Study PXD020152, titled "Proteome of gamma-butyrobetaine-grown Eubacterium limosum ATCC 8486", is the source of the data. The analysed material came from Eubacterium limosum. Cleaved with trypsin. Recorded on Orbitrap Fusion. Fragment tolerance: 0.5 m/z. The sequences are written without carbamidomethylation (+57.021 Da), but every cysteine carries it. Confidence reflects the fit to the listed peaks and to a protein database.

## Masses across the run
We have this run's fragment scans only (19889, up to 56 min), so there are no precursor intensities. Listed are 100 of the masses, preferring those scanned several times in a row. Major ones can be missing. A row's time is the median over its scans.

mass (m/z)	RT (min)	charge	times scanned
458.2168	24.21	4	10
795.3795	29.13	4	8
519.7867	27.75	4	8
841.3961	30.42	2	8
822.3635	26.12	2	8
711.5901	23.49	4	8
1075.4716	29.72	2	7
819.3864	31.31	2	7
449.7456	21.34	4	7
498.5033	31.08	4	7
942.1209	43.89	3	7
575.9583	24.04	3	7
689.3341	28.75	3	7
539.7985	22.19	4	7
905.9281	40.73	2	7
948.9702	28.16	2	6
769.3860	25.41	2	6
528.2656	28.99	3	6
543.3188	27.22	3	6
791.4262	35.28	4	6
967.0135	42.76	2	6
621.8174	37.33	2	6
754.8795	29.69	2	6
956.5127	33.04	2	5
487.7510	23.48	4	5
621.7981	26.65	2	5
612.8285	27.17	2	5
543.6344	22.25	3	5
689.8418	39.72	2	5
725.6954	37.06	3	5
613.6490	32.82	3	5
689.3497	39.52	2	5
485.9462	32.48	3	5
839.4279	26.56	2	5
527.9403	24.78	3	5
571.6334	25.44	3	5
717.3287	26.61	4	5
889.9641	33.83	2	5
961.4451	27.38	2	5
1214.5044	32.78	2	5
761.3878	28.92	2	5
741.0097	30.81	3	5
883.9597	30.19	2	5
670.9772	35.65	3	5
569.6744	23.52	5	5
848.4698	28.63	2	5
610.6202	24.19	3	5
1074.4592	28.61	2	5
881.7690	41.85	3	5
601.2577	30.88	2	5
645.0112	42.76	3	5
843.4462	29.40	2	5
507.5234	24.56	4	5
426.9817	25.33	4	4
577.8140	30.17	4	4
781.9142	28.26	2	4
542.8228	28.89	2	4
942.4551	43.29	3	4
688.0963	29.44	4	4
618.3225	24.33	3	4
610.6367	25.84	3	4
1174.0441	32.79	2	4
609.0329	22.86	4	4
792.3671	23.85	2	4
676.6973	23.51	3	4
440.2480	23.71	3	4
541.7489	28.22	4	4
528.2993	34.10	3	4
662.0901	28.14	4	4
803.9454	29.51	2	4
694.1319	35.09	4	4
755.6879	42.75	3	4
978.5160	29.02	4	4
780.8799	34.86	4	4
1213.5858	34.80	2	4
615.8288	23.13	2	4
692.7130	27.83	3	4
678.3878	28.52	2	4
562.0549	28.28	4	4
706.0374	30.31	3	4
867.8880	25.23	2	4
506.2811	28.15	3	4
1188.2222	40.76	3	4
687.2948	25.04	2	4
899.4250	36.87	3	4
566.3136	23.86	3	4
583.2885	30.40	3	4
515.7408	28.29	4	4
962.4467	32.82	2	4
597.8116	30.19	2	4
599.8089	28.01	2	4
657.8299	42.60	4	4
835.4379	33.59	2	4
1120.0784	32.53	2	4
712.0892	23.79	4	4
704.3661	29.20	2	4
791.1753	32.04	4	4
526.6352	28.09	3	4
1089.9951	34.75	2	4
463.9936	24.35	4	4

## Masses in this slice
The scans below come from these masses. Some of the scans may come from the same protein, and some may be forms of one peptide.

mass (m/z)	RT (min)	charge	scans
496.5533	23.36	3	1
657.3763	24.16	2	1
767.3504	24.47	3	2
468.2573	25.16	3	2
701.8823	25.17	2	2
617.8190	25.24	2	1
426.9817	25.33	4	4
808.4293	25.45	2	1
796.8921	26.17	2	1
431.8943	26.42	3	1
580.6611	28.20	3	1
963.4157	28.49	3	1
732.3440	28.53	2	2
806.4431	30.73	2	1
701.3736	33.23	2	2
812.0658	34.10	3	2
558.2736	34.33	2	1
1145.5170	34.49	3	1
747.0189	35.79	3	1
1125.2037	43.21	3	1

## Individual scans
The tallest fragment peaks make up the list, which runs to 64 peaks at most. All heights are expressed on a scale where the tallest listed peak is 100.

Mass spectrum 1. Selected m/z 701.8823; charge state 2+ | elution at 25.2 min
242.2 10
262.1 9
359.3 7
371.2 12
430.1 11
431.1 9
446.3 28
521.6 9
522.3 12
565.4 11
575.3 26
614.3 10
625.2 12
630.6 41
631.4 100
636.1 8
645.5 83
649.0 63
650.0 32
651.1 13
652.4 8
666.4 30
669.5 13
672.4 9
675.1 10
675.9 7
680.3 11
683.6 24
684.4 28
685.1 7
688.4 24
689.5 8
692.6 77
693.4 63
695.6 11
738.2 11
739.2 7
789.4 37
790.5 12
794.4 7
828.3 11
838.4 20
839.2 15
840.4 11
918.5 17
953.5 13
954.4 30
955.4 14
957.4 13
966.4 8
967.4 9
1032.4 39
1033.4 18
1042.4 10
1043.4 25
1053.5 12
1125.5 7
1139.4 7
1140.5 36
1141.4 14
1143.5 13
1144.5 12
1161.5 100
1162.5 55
Assigned peaks:
m/z 359.3: y3+ +ALR
m/z 446.3: y4+ +S
m/z 575.3: y5+ +E
m/z 688.4: y6+ +L
m/z 789.4: y7+ +T
m/z 918.5: y8+ +E
m/z 1032.4: y9+ +N
m/z 1161.5: y10+ +E
m/z 645.5: y11++ +K
m/z 242.2: b2+ +IK
m/z 371.2: b3+ +E
m/z 614.3: b5+ +NE
m/z 828.3: b7+ +TL
m/z 957.4: b8+ +E
m/z 1143.5: y10-H2O+
m/z 692.6: precursor-H2O++
m/z 689.5: y6+ 13C
m/z 790.5: y7+ 13C
m/z 1033.4: y9+ 13C
m/z 1162.5: y10+ 13C
Putative peptide: IKENETLESALR, 99%
From: Small ribosomal subunit protein bS21 (rpsU, A0A0U3GC77)

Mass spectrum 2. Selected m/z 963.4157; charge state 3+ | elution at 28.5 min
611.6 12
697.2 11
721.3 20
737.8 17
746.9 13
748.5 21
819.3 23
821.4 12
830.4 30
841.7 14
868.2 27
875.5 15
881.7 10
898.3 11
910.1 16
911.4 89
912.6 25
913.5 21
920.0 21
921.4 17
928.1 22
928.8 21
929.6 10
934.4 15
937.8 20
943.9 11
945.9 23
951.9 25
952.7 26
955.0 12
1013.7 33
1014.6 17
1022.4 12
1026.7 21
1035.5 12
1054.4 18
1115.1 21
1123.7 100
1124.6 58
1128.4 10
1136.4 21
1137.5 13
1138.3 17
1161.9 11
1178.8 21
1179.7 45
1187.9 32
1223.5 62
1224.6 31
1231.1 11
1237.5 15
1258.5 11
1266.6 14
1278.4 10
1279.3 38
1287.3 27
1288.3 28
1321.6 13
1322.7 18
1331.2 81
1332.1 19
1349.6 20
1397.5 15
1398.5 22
Assigned peaks:
m/z 748.5: y6+
m/z 819.3: y7+ +A
m/z 1237.5: y11+
m/z 1397.5: y12+ +C
m/z 830.4: y14++ +YV
m/z 1013.7: y17++ +NDH
m/z 1123.7: y19++ +GY
m/z 1187.9: y20++ +Q
m/z 1287.3: y22++ +QA
m/z 934.4: b16++
m/z 1035.5: b18++ +TT
m/z 1136.4: y10+ or b20++
Putative peptide: NNSQAQGYNDHYVCTDTTAMEEIAR, 99%
From: SAM-dependent methyltransferase (B2M23_19530, A0AAC9QXQ7)

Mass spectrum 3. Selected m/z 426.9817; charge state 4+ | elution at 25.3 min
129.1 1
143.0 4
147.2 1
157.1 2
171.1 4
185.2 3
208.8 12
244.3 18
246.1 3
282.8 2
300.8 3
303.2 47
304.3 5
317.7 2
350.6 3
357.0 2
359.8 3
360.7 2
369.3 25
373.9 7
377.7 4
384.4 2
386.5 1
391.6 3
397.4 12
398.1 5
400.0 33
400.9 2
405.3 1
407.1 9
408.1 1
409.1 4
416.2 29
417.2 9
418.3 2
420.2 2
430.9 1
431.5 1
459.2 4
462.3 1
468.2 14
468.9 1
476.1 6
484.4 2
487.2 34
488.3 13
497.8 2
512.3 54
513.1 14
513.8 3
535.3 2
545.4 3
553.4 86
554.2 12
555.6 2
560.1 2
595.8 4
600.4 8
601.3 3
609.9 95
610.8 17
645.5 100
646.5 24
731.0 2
Assigned peaks:
m/z 246.1: y2+ +VK
m/z 303.2: y3+ +G
m/z 416.2: y4+ +I
m/z 208.8: y4++
m/z 487.2: y5+ +A
m/z 244.3: y5++
m/z 600.4: y6+ +L
m/z 377.7: y8++ +PG
m/z 512.3: y15+++
m/z 171.1: b2+ +AV
m/z 476.1: b9++
m/z 553.4: b11++ +PG
m/z 609.9: b12++ +L
m/z 407.1: b12+++
m/z 645.5: b13++ +A
m/z 417.2: y4+ 13C
m/z 488.3: y5+ 13C
m/z 601.3: y6+ 13C
Putative peptide: AVAFHGHACPGLAIGVK, 99%
From: FmdE family protein (PTZ04_09195, A0ABT5UNB1)

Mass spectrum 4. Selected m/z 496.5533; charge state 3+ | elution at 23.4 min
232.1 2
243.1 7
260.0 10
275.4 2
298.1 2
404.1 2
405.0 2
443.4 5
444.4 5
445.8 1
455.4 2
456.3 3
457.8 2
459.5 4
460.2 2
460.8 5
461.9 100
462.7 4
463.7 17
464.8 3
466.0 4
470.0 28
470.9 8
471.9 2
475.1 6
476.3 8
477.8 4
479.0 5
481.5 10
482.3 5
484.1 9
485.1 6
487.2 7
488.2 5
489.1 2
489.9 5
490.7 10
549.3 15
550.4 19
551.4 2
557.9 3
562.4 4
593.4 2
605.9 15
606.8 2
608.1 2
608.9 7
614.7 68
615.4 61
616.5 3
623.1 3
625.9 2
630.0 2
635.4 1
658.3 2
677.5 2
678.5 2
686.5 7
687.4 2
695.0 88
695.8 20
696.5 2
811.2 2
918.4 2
Assigned peaks:
m/z 549.3: y4+
m/z 677.5: y5+ +K
m/z 550.4: y8++ +DCF
m/z 614.7: y9++ +E
m/z 695.0: y10++ +C
m/z 463.7: y10+++
m/z 260.0: b2+ +VC
m/z 811.2: b6+
m/z 470.0: b7++ +K
m/z 605.9: y9-H2O++
m/z 232.1: a2+
m/z 490.7: precursor-H2O+++
Putative peptide: VCEDCFKPYNR, 95%
From: FmdE family protein (PTZ04_09195, A0ABT5UNB1)

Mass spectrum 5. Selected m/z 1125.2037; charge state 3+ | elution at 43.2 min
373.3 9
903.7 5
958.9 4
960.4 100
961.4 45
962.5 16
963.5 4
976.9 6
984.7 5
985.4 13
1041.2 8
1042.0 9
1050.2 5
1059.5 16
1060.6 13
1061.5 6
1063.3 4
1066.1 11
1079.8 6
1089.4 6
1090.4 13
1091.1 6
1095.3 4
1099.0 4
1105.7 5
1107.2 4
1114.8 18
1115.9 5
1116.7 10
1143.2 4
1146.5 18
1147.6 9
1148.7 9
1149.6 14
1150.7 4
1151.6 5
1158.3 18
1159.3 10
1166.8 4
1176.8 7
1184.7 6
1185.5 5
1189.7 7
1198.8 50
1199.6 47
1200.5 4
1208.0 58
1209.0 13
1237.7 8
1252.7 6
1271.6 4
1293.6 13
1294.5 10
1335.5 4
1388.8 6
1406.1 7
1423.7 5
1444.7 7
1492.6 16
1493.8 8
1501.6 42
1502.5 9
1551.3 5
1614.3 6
Assigned peaks:
m/z 373.3: y3+ +PEK
m/z 960.4: y8+
m/z 1059.5: y9+ +V
m/z 1146.5: y10+ +S
m/z 1293.6: y11+ +F
m/z 1237.7: b10+
m/z 1041.2: b17++
m/z 1114.8: b18++ +F
m/z 1158.3: b19++ +S
m/z 1208.0: b20++ +V
m/z 1444.7: b24++
m/z 1501.6: b25++ +L
m/z 1198.8: b20-H2O++
m/z 1492.6: b25-H2O++ or b25-NH3++
m/z 961.4: y8+ 13C
m/z 1060.6: y9+ 13C
m/z 1147.6: y10+ 13C
m/z 1294.5: y11+ 13C
Putative peptide: ETYMHYLLDAPVEEIFEFSVPDFDLPEK, 90%
From: FmdE family protein (PTZ04_09195, A0ABT5UNB1)

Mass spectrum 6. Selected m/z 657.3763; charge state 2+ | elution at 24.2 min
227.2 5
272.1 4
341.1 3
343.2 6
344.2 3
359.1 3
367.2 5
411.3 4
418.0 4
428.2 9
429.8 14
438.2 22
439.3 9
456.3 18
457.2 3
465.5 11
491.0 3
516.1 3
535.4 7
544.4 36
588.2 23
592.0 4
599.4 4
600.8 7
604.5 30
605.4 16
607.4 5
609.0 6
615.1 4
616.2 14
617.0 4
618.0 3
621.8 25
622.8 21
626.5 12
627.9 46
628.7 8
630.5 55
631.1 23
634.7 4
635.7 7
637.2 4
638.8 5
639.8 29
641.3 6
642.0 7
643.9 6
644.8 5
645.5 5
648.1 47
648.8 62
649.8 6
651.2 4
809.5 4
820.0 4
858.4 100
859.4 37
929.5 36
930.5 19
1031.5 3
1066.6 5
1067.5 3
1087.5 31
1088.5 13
Assigned peaks:
m/z 858.4: y8+
m/z 429.8: y8++
m/z 929.5: y9+ +A
m/z 465.5: y9++
m/z 1087.5: y11+ +GT
m/z 544.4: y11++
m/z 600.8: y12++ +L
m/z 227.2: b2+ +LL
m/z 456.3: b5+ +GTA
m/z 809.5: b8+ +PQQ
m/z 1066.6: b11+ +SGI
m/z 343.2: y3-H2O+
m/z 616.2: y6-NH3+
m/z 367.2: b4-H2O+
m/z 438.2: b5-H2O+
m/z 428.2: a5+
m/z 648.8: precursor-H2O++
m/z 439.3: b5-H2O+ 13C
m/z 457.2: b5+ 13C
m/z 859.4: y8+ 13C
m/z 930.5: y9+ 13C
m/z 1067.5: b11+ 13C
m/z 1088.5: y11+ 13C
Putative peptide: LLGTAPQQSGITK, 99%
From: Riboflavin synthase (B2M23_18180, A0AAC9QXI2)

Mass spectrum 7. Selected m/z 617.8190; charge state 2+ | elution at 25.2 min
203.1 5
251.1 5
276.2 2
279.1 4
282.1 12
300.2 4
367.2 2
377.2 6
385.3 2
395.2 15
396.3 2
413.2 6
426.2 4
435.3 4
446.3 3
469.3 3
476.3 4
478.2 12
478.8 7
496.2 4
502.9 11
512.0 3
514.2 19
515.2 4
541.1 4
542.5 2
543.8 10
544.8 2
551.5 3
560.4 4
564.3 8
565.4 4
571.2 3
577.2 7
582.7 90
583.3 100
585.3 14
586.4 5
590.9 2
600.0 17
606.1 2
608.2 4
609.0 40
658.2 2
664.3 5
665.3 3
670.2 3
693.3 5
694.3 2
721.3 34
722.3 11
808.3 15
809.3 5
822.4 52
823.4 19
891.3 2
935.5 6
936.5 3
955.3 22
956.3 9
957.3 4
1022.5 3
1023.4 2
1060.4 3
Assigned peaks:
m/z 276.2: y2+ +TR
m/z 476.3: y4+ +SL
m/z 577.2: y5+ +T
m/z 664.3: y6+ +S
m/z 721.3: y7+ +G
m/z 822.4: y8+ +T
m/z 935.5: y9+ +L
m/z 1022.5: y10+ +S
m/z 300.2: b3+ +DPS
m/z 413.2: b4+ +L
m/z 514.2: b5+ +T
m/z 571.2: b6+ +G
m/z 658.2: b7+ +S
m/z 1060.4: b11+
m/z 502.9: y10-H2O++
m/z 282.1: b3-H2O+
m/z 395.2: b4-H2O+
m/z 496.2: b5-H2O+
m/z 609.0: precursor-H2O++
m/z 396.3: b4-H2O+ 13C
m/z 515.2: b5+ 13C
m/z 722.3: y7+ 13C
m/z 823.4: y8+ 13C
m/z 936.5: y9+ 13C
m/z 1023.4: y10+ 13C
Putative peptide: DPSLTGSTSLTR, 99%
From: Transporter (B2M23_03315, A0AAC9QS36)

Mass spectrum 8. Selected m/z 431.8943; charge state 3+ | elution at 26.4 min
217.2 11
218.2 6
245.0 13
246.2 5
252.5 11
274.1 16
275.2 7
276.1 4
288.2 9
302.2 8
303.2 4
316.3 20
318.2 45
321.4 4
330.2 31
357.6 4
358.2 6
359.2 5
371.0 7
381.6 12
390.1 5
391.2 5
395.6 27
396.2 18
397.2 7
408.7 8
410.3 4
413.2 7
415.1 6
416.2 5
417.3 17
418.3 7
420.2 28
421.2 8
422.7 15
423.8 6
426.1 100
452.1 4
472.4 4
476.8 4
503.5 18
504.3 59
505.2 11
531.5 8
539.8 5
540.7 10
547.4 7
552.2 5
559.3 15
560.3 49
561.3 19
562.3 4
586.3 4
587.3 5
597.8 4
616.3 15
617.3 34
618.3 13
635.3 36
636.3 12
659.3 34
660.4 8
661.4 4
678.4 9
Assigned peaks:
m/z 288.2: y2+ +IR
m/z 417.3: y3+ +E
m/z 504.3: y4+ +S
m/z 635.3: y5+ +M
m/z 318.2: y5++
m/z 659.3: b7+
m/z 330.2: b7++
m/z 617.3: y5-H2O+
m/z 560.3: b6+ or b11++
m/z 426.1: precursor-H2O+++
m/z 505.2: y4+ 13C
m/z 636.3: y5+ 13C
m/z 660.4: b7+ 13C
Putative peptide: KTAMAGVMSEIR, 99%
From: Small ribosomal subunit protein bS21 (rpsU, A0A0U3GC77)

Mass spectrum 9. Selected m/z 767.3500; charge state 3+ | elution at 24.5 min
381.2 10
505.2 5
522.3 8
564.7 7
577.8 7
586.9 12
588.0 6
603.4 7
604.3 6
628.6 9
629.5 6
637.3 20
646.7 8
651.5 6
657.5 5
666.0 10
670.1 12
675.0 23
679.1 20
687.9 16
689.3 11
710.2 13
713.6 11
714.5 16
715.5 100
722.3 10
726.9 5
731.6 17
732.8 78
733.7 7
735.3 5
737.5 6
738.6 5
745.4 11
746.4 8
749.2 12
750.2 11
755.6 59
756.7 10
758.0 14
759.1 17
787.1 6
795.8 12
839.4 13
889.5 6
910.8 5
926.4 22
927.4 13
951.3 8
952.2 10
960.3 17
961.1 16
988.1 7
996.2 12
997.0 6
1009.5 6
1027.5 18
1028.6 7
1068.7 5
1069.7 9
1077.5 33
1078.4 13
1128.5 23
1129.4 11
Assigned peaks:
m/z 381.2: y3+ +AYK
m/z 710.2: y6+ +DDV
m/z 839.4: y7+ +E
m/z 926.4: y8+ +S
m/z 1027.5: y9+ +T
m/z 1128.5: y10+ +T
m/z 564.7: y10++
m/z 889.5: y16++
m/z 586.9: b12++
m/z 687.9: b14++ +TT
m/z 731.6: b15++ +S
m/z 910.8: b18++ +EDD
m/z 960.3: b19++ +V
m/z 996.2: b20++ +A
m/z 1077.5: b21++ +Y
m/z 577.8: b12-H2O++
m/z 722.3: b15-H2O++
m/z 951.3: b19-H2O++
m/z 637.3: b13++ or y11-H2O++
m/z 927.4: y8+ 13C
m/z 1028.6: y9+ 13C
m/z 1129.4: y10+ 13C
Putative peptide: VHGGATAVDNSYTTSEDDVAYK, 99%
From: DeoR family transcriptional regulator (B2M23_13035, A0A1H0UKB4)

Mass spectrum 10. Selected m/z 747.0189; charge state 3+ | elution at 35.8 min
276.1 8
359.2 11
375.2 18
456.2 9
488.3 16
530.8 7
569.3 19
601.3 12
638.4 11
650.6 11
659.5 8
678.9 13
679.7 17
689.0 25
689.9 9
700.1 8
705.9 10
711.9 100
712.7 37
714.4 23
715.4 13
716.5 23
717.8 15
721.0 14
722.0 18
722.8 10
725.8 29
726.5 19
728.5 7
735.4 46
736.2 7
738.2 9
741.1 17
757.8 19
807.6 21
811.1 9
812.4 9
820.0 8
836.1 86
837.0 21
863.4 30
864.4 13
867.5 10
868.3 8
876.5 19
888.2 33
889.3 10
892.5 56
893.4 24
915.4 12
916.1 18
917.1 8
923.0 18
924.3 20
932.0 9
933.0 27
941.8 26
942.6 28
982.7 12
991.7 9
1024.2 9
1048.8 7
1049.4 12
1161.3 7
Assigned peaks:
m/z 276.1: y2+ +TR
m/z 375.2: y3+ +V
m/z 488.3: y4+ +I
m/z 601.3: y5+ +L
m/z 716.5: y6+ +D
m/z 863.4: y7+ +F
m/z 735.4: y12++
m/z 892.5: y15++ +SLD
m/z 1161.3: b10+
m/z 638.4: b11++ +N
m/z 689.0: b12++ +T
m/z 820.0: b14++ +FD
m/z 876.5: b15++ +L
m/z 933.0: b16++ +I
m/z 982.7: b17++ +V
m/z 530.8: y9-H2O++
m/z 679.7: b12-H2O++
m/z 867.5: b15-H2O++
m/z 741.1: precursor-H2O+++
m/z 864.4: y7+ 13C
Putative peptide: MDAHSLDFEDNTFDLIVTR, 99%
From: SAM-dependent methyltransferase (B2M23_19530, A0AAC9QXQ7)

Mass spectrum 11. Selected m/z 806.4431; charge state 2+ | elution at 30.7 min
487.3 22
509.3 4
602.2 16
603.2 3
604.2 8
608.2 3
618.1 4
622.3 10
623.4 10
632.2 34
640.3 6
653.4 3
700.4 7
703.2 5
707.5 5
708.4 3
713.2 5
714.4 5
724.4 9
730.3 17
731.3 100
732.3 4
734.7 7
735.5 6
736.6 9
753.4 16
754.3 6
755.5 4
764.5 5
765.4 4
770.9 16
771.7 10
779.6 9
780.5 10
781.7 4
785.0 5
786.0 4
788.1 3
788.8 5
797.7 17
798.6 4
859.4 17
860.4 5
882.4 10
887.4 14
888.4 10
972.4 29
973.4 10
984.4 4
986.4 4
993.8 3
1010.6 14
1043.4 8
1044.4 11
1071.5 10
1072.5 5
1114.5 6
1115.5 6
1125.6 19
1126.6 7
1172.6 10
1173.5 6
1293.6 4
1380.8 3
Assigned peaks:
m/z 487.3: y5+
m/z 602.2: y6+ +D
m/z 730.3: y7+ +Q
m/z 859.4: y8+ +E
m/z 972.4: y9+ +L
m/z 1071.5: y10+ +V
m/z 1172.6: y11+ +T
m/z 700.4: y13++ +NI
m/z 640.3: b6+
m/z 753.4: b7+ +L
m/z 882.4: b8+ +E
m/z 1010.6: b9+ +Q
m/z 1125.6: b10+ +D
m/z 1293.6: b12+ +PA
m/z 1380.8: b13+ +S
m/z 622.3: b6-H2O+
m/z 797.7: precursor-H2O++
m/z 603.2: y6+ 13C
m/z 754.3: b7+ 13C
m/z 860.4: y8+ 13C
m/z 973.4: y9+ 13C
m/z 1072.5: y10+ 13C
m/z 1126.6: b10+ 13C
m/z 1173.5: y11+ 13C
Putative peptide: IVNITVLEQDPASGR, 99%
From: SipW-cognate class signal peptide (ELLFYP34_02521, A0A6N3BF52)

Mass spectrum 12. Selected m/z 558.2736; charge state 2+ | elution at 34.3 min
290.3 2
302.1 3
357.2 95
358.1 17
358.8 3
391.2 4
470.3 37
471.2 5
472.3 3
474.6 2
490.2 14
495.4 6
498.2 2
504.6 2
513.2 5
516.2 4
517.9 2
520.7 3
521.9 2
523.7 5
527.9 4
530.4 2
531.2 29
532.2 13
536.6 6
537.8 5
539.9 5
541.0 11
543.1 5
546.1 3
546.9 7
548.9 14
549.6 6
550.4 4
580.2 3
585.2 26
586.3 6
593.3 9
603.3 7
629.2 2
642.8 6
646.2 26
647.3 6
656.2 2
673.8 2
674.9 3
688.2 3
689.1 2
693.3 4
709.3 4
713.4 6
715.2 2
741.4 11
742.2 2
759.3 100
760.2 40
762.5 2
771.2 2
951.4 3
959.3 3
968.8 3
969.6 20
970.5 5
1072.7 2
Assigned peaks:
m/z 357.2: y3+ +PIQ
m/z 470.3: y4+ +I
m/z 585.2: y5+ +D
m/z 713.4: y7+ +GA
m/z 531.2: b5+
m/z 646.2: b6+ +D
m/z 759.3: b7+ +I
m/z 969.6: b9+ +PI
m/z 513.2: b5-H2O+
m/z 741.4: b7-H2O+
m/z 951.4: b9-H2O+
m/z 358.1: y3+ 13C
m/z 471.2: y4+ 13C
m/z 532.2: b5+ 13C
m/z 586.3: y5+ 13C
m/z 647.3: b6+ 13C
m/z 760.2: b7+ 13C
m/z 970.5: b9+ 13C
Putative peptide: DTWGADIPIQ, 99%
From: SipW-cognate class signal peptide (ELLFYP34_02521, A0A6N3BF52)

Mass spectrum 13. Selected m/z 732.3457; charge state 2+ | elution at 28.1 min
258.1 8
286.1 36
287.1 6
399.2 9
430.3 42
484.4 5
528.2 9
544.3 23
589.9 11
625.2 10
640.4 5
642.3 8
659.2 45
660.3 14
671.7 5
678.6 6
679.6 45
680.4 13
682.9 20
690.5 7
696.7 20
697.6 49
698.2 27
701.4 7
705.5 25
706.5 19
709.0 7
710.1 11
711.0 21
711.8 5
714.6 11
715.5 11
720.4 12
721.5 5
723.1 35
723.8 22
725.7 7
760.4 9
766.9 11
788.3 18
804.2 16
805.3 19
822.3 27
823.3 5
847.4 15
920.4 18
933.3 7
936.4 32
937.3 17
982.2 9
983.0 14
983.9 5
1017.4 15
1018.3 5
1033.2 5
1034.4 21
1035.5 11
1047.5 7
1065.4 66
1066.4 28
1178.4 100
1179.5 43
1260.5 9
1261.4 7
Assigned peaks:
m/z 430.3: y4+
m/z 544.3: y5+ +N
m/z 659.2: y6+ +D
m/z 822.3: y7+ +Y
m/z 936.4: y8+ +N
m/z 1065.4: y9+ +E
m/z 1178.4: y10+ +I
m/z 589.9: y10++
m/z 682.9: y11++ +W
m/z 286.1: b2+ +VW
m/z 399.2: b3+ +I
m/z 528.2: b4+ +E
m/z 642.3: b5+ +N
m/z 805.3: b6+ +Y
m/z 920.4: b7+ +D
m/z 1034.4: b8+ +N
m/z 1260.5: b10+ +PE
m/z 1047.5: y9-H2O+
m/z 625.2: b5-NH3+
m/z 788.3: b6-NH3+
m/z 1017.4: b8-NH3+
m/z 258.1: a2+
m/z 723.1: precursor-H2O++
m/z 660.3: y6+ 13C
m/z 823.3: y7+ 13C
m/z 937.3: y8+ 13C
m/z 1018.3: b8-NH3+ 13C
m/z 1035.5: b8+ 13C
m/z 1066.4: y9+ 13C
m/z 1179.5: y10+ 13C
m/z 1261.4: b10+ 13C
Putative peptide: VWIENYDNPEGK, 99%
From: SipW-cognate class signal peptide (ELLFYP34_02521, A0A6N3BF52)

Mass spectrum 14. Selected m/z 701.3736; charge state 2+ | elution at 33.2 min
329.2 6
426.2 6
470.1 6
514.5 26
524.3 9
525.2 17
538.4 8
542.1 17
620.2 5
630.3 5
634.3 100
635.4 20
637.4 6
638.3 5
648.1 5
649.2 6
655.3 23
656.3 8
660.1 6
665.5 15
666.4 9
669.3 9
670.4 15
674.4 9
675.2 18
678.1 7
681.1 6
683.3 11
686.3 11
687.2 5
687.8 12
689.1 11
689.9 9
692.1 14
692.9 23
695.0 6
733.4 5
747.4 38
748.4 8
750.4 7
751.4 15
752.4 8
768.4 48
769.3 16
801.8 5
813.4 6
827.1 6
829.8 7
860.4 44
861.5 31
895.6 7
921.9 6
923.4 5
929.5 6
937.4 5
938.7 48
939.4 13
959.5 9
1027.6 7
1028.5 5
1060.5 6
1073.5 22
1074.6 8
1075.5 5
Assigned peaks: none
Putative peptide: unassigned

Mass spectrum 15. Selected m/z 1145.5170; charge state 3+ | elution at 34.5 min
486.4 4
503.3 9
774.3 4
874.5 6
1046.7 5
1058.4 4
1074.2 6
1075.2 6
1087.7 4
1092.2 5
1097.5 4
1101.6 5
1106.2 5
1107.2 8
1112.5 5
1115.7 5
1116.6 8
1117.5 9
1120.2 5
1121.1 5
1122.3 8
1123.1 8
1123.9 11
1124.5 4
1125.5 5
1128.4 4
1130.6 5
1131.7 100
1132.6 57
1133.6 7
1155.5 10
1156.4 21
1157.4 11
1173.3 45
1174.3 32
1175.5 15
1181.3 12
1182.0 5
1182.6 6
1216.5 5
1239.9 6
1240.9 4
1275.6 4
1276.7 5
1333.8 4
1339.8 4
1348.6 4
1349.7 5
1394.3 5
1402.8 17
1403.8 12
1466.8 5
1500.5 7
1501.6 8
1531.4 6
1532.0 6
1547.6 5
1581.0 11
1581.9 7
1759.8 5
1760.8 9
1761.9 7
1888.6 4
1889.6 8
Assigned peaks:
m/z 503.3: y4+
m/z 1116.6: y9+
m/z 1131.7: y20++
m/z 1181.3: y21++ +V
m/z 1173.3: b10+
m/z 1500.5: b13+ +PTE
m/z 1888.6: b17+
m/z 1402.8: b25++
m/z 1466.8: b26++ +Q
m/z 1531.4: b27++ +E
m/z 1581.0: b28++ +V
m/z 1155.5: b10-H2O+
m/z 1156.4: b10-NH3+
m/z 1101.6: b20-H2O++
m/z 1157.4: b10-NH3+ 13C
m/z 1174.3: b10+ 13C
Putative peptide: NSYDDSNDYVPTESTTVETTVEEQVQEVQK, 60%
From: Cell surface protein (PTZ04_10600, A0ABT5UT70), if the peptide is right

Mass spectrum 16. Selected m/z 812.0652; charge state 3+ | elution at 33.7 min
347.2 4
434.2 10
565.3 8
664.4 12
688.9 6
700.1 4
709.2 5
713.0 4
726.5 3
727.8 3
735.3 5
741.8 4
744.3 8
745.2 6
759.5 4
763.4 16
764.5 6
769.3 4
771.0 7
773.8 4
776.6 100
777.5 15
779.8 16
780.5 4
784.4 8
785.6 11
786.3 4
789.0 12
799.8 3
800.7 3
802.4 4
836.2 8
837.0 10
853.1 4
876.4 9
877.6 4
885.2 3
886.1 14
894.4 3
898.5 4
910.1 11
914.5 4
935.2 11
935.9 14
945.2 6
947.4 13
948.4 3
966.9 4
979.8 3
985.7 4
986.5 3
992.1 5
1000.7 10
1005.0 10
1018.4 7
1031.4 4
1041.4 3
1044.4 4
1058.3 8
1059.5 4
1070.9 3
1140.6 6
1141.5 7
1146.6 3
Assigned peaks: none
Putative peptide: unassigned

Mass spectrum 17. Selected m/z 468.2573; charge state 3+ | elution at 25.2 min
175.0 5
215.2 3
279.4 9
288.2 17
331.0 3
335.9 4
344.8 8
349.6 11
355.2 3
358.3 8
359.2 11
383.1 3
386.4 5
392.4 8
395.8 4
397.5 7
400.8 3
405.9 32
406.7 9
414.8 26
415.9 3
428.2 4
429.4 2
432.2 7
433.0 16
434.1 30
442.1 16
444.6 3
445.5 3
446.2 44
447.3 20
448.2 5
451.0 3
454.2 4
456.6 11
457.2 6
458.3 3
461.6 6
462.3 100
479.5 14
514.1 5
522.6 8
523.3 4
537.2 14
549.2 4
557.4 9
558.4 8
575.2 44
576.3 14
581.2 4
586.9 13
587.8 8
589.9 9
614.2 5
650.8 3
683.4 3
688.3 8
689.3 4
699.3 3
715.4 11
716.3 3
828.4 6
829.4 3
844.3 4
Same neutral mass as scan 1, in a different charge state and at about the same time. Shared peaks include that scan's b5+, b7+, y3+, y4+, y5+ and y6+.
Assigned peaks:
m/z 175.0: y1+ +R
m/z 288.2: y2+ +L
m/z 359.2: y3+ +A
m/z 446.2: y4+ +S
m/z 575.2: y5+ +E
m/z 688.3: y6+ +L
m/z 344.8: y6++
m/z 581.2: y10++
m/z 614.2: b5+
m/z 715.4: b6+ +T
m/z 358.3: b6++
m/z 828.4: b7+ +L
m/z 414.8: b7++
m/z 479.5: b8++ +E
m/z 522.6: b9++ +S
m/z 405.9: b7-H2O++
m/z 349.6: b6-NH3++ or b6-H2O++
m/z 462.3: precursor-H2O+++
m/z 576.3: y5+ 13C
m/z 689.3: y6+ 13C
m/z 716.3: b6+ 13C
m/z 829.4: b7+ 13C
Putative peptide: IKENETLESALR, 99%
From: Small ribosomal subunit protein bS21 (rpsU, A0A0U3GC77)

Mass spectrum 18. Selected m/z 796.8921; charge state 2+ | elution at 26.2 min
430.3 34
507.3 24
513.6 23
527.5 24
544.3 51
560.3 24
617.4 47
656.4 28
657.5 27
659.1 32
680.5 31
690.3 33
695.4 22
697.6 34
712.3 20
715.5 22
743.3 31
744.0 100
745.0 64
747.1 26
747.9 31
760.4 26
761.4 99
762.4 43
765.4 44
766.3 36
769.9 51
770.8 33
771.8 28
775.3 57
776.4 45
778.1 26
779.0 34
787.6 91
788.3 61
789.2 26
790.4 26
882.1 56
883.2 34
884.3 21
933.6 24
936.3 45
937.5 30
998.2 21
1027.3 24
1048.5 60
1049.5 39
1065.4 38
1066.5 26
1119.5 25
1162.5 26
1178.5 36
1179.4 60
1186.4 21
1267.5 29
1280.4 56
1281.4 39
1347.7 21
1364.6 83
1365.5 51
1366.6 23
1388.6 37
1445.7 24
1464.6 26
Assigned peaks:
m/z 430.3: y4+
m/z 544.3: y5+ +N
m/z 659.1: y6+ +D
m/z 936.3: y8+ +NY
m/z 1065.4: y9+ +E
m/z 1178.5: y10+ +I
m/z 1364.6: y11+ +W
m/z 527.5: b4+
m/z 656.4: b5+ +E
m/z 1048.5: b8+ +NYD
m/z 1162.5: b9+ +N
m/z 1388.6: b11+ +PE
m/z 1445.7: b12+ +G
m/z 787.6: precursor-H2O++
m/z 937.5: y8+ 13C
m/z 1049.5: b8+ 13C
m/z 1066.5: y9+ 13C
m/z 1365.5: y11+ 13C
Putative peptide: KVWIENYDNPEGK via the M+1 peak, 99%
From: SipW-cognate class signal peptide (ELLFYP34_02521, A0A6N3BF52)

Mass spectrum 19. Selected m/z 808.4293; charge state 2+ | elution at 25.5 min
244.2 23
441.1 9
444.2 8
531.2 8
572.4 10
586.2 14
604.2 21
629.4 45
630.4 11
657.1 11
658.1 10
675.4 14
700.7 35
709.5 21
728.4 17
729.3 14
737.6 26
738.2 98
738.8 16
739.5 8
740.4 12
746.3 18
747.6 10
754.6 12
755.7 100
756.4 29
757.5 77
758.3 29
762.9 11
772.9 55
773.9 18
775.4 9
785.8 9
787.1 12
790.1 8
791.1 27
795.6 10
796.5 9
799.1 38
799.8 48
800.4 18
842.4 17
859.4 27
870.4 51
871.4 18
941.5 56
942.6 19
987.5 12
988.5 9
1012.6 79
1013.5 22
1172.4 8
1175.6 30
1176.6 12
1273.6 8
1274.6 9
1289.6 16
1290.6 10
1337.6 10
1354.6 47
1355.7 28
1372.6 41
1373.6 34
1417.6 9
Assigned peaks:
m/z 244.2: y2+ +PK
m/z 444.2: y4+ +TV
m/z 572.4: y6+ +GA
m/z 629.4: y7+ +G
m/z 757.5: y8+ +Q
m/z 870.4: y9+ +I
m/z 941.5: y10+ +A
m/z 1012.6: y11+ +A
m/z 1175.6: y12+ +Y
m/z 1289.6: y13+ +N
m/z 709.5: y14++ +Q
m/z 441.1: b4+
m/z 604.2: b5+ +Y
m/z 675.4: b6+ +A
m/z 746.3: b7+ +A
m/z 859.4: b8+ +I
m/z 987.5: b9+ +Q
m/z 1172.4: b12+ +GGA
m/z 1273.6: b13+ +T
m/z 1372.6: b14+ +V
m/z 740.4: y8-NH3+
m/z 586.2: b5-H2O+
m/z 728.4: b7-H2O+
m/z 842.4: b8-NH3+
m/z 1354.6: b14-H2O+
m/z 799.8: precursor-H2O++
m/z 630.4: y7+ 13C
m/z 758.3: y8+ 13C
m/z 871.4: y9+ 13C
m/z 942.6: y10+ 13C
m/z 988.5: b9+ 13C
m/z 1013.5: y11+ 13C
m/z 1176.6: y12+ 13C
m/z 1290.6: y13+ 13C
m/z 1373.6: b14+ 13C
Putative peptide: TPQNYAAIQGGATVPK, 99%
From: SipW-cognate class signal peptide (ELLFYP34_02521, A0A6N3BF52)

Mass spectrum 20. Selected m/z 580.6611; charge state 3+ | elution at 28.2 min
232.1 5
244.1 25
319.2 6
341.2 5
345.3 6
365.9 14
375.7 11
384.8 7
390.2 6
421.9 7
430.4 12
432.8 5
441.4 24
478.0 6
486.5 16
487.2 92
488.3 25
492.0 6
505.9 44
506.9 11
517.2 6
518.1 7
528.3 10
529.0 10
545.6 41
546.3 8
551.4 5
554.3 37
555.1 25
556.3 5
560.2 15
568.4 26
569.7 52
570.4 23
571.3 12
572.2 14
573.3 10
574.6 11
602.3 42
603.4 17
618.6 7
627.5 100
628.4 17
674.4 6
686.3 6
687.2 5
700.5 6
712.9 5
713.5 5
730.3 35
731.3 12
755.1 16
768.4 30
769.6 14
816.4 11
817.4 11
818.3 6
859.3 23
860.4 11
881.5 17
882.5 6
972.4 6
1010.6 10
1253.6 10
Against scan 11, this peptide measures about 128.09 Da heavier. The peaks in common include scan 11's y5+, y6+, y7+, y8+, y9+ and y13++. Moved by the same mass: scan 11's b6+ to 768.4 (b7+ here), b7+ to 881.5 (b8+ here), b8+ to 1010.6 (b9+ here), b10+ to 1253.6 (b11+ here).
Assigned peaks:
m/z 232.1: y2+ +GR
m/z 319.2: y3+ +S
m/z 390.2: y4+ +A
m/z 487.2: y5+ +P
m/z 244.1: y5++
m/z 602.3: y6+ +D
m/z 730.3: y7+ +Q
m/z 365.9: y7++
m/z 859.3: y8+ +E
m/z 430.4: y8++
m/z 972.4: y9+ +L
m/z 486.5: y9++
m/z 700.5: y13++
m/z 341.2: b3+ +KIV
m/z 568.4: b5+ +NI
m/z 768.4: b7+ +TV
m/z 384.8: b7++
m/z 881.5: b8+ +L
m/z 441.4: b8++
m/z 1010.6: b9+ +E
m/z 505.9: b9++
m/z 569.7: b10++ +Q
m/z 1253.6: b11+ +D
m/z 627.5: b11++
m/z 755.1: b14++ +PAS
m/z 551.4: b5-NH3+
m/z 574.6: precursor-H2O+++
m/z 488.3: y5+ 13C
m/z 603.4: y6+ 13C
m/z 731.3: y7+ 13C
m/z 769.6: b7+ 13C
m/z 860.4: y8+ 13C
m/z 882.5: b8+ 13C
Putative peptide: KIVNITVLEQDPASGR, 99%
From: SipW-cognate class signal peptide (ELLFYP34_02521, A0A6N3BF52)

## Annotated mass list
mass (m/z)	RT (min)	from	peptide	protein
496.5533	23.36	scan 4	VCEDCFKPYNR	FmdE family protein (A0ABT5UNB1)
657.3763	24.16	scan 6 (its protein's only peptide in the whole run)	LLGTAPQQSGITK	Riboflavin synthase (A0AAC9QXI2) (rests on one peptide)
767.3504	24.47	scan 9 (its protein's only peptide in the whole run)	VHGGATAVDNSYTTSEDDVAYK	DeoR family transcriptional regulator (A0A1H0UKB4) (rests on one peptide)
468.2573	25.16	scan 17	IKENETLESALR	rpsU
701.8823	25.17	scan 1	IKENETLESALR	rpsU
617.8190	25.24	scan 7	DPSLTGSTSLTR	Transporter (A0AAC9QS36)
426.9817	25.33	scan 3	AVAFHGHACPGLAIGVK	FmdE family protein (A0ABT5UNB1)
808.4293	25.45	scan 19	TPQNYAAIQGGATVPK	SipW-cognate class signal peptide (A0A6N3BF52)
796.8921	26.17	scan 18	KVWIENYDNPEGK via the M+1 peak	SipW-cognate class signal peptide (A0A6N3BF52)
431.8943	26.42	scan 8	KTAMAGVMSEIR	rpsU
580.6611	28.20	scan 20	KIVNITVLEQDPASGR	SipW-cognate class signal peptide (A0A6N3BF52)
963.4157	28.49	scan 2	NNSQAQGYNDHYVCTDTTAMEEIAR	SAM-dependent methyltransferase (A0AAC9QXQ7)
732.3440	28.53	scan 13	VWIENYDNPEGK	SipW-cognate class signal peptide (A0A6N3BF52)
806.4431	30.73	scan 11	IVNITVLEQDPASGR	SipW-cognate class signal peptide (A0A6N3BF52)
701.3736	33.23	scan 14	no label	-
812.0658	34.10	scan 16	no label	-
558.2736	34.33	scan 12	DTWGADIPIQ	SipW-cognate class signal peptide (A0A6N3BF52)
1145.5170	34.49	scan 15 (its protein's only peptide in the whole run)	NSYDDSNDYVPTESTTVETTVEEQVQEVQK (uncertain)	Cell surface protein (A0ABT5UT70), if the peptide is right (rests on one peptide)
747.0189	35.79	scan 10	MDAHSLDFEDNTFDLIVTR	SAM-dependent methyltransferase (A0AAC9QXQ7)
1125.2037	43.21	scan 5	ETYMHYLLDAPVEEIFEFSVPDFDLPEK	FmdE family protein (A0ABT5UNB1)

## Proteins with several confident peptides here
- Scans 1, 8 and 17: 2 peptides of Small ribosomal subunit protein bS21 (rpsU, A0A0U3GC77). These scans cover residues 6-17 and 22-33 of its 60 residues.
- Scans 2 and 10: 2 peptides of SAM-dependent methyltransferase (B2M23_19530, A0AAC9QXQ7). These scans cover residues 103-121 and 172-196 of its 252 residues.
- Scans 3, 4 and 5: 3 peptides of FmdE family protein (PTZ04_09195, A0ABT5UNB1). These scans cover residues 9-25, 106-133 and 162-172 of its 174 residues.
- Scans 11, 12, 13, 18, 19 and 20: 6 peptides of SipW-cognate class signal peptide (ELLFYP34_02521, A0A6N3BF52). These scans cover residues 44-59, 68-96 and 202-211 of its 211 residues.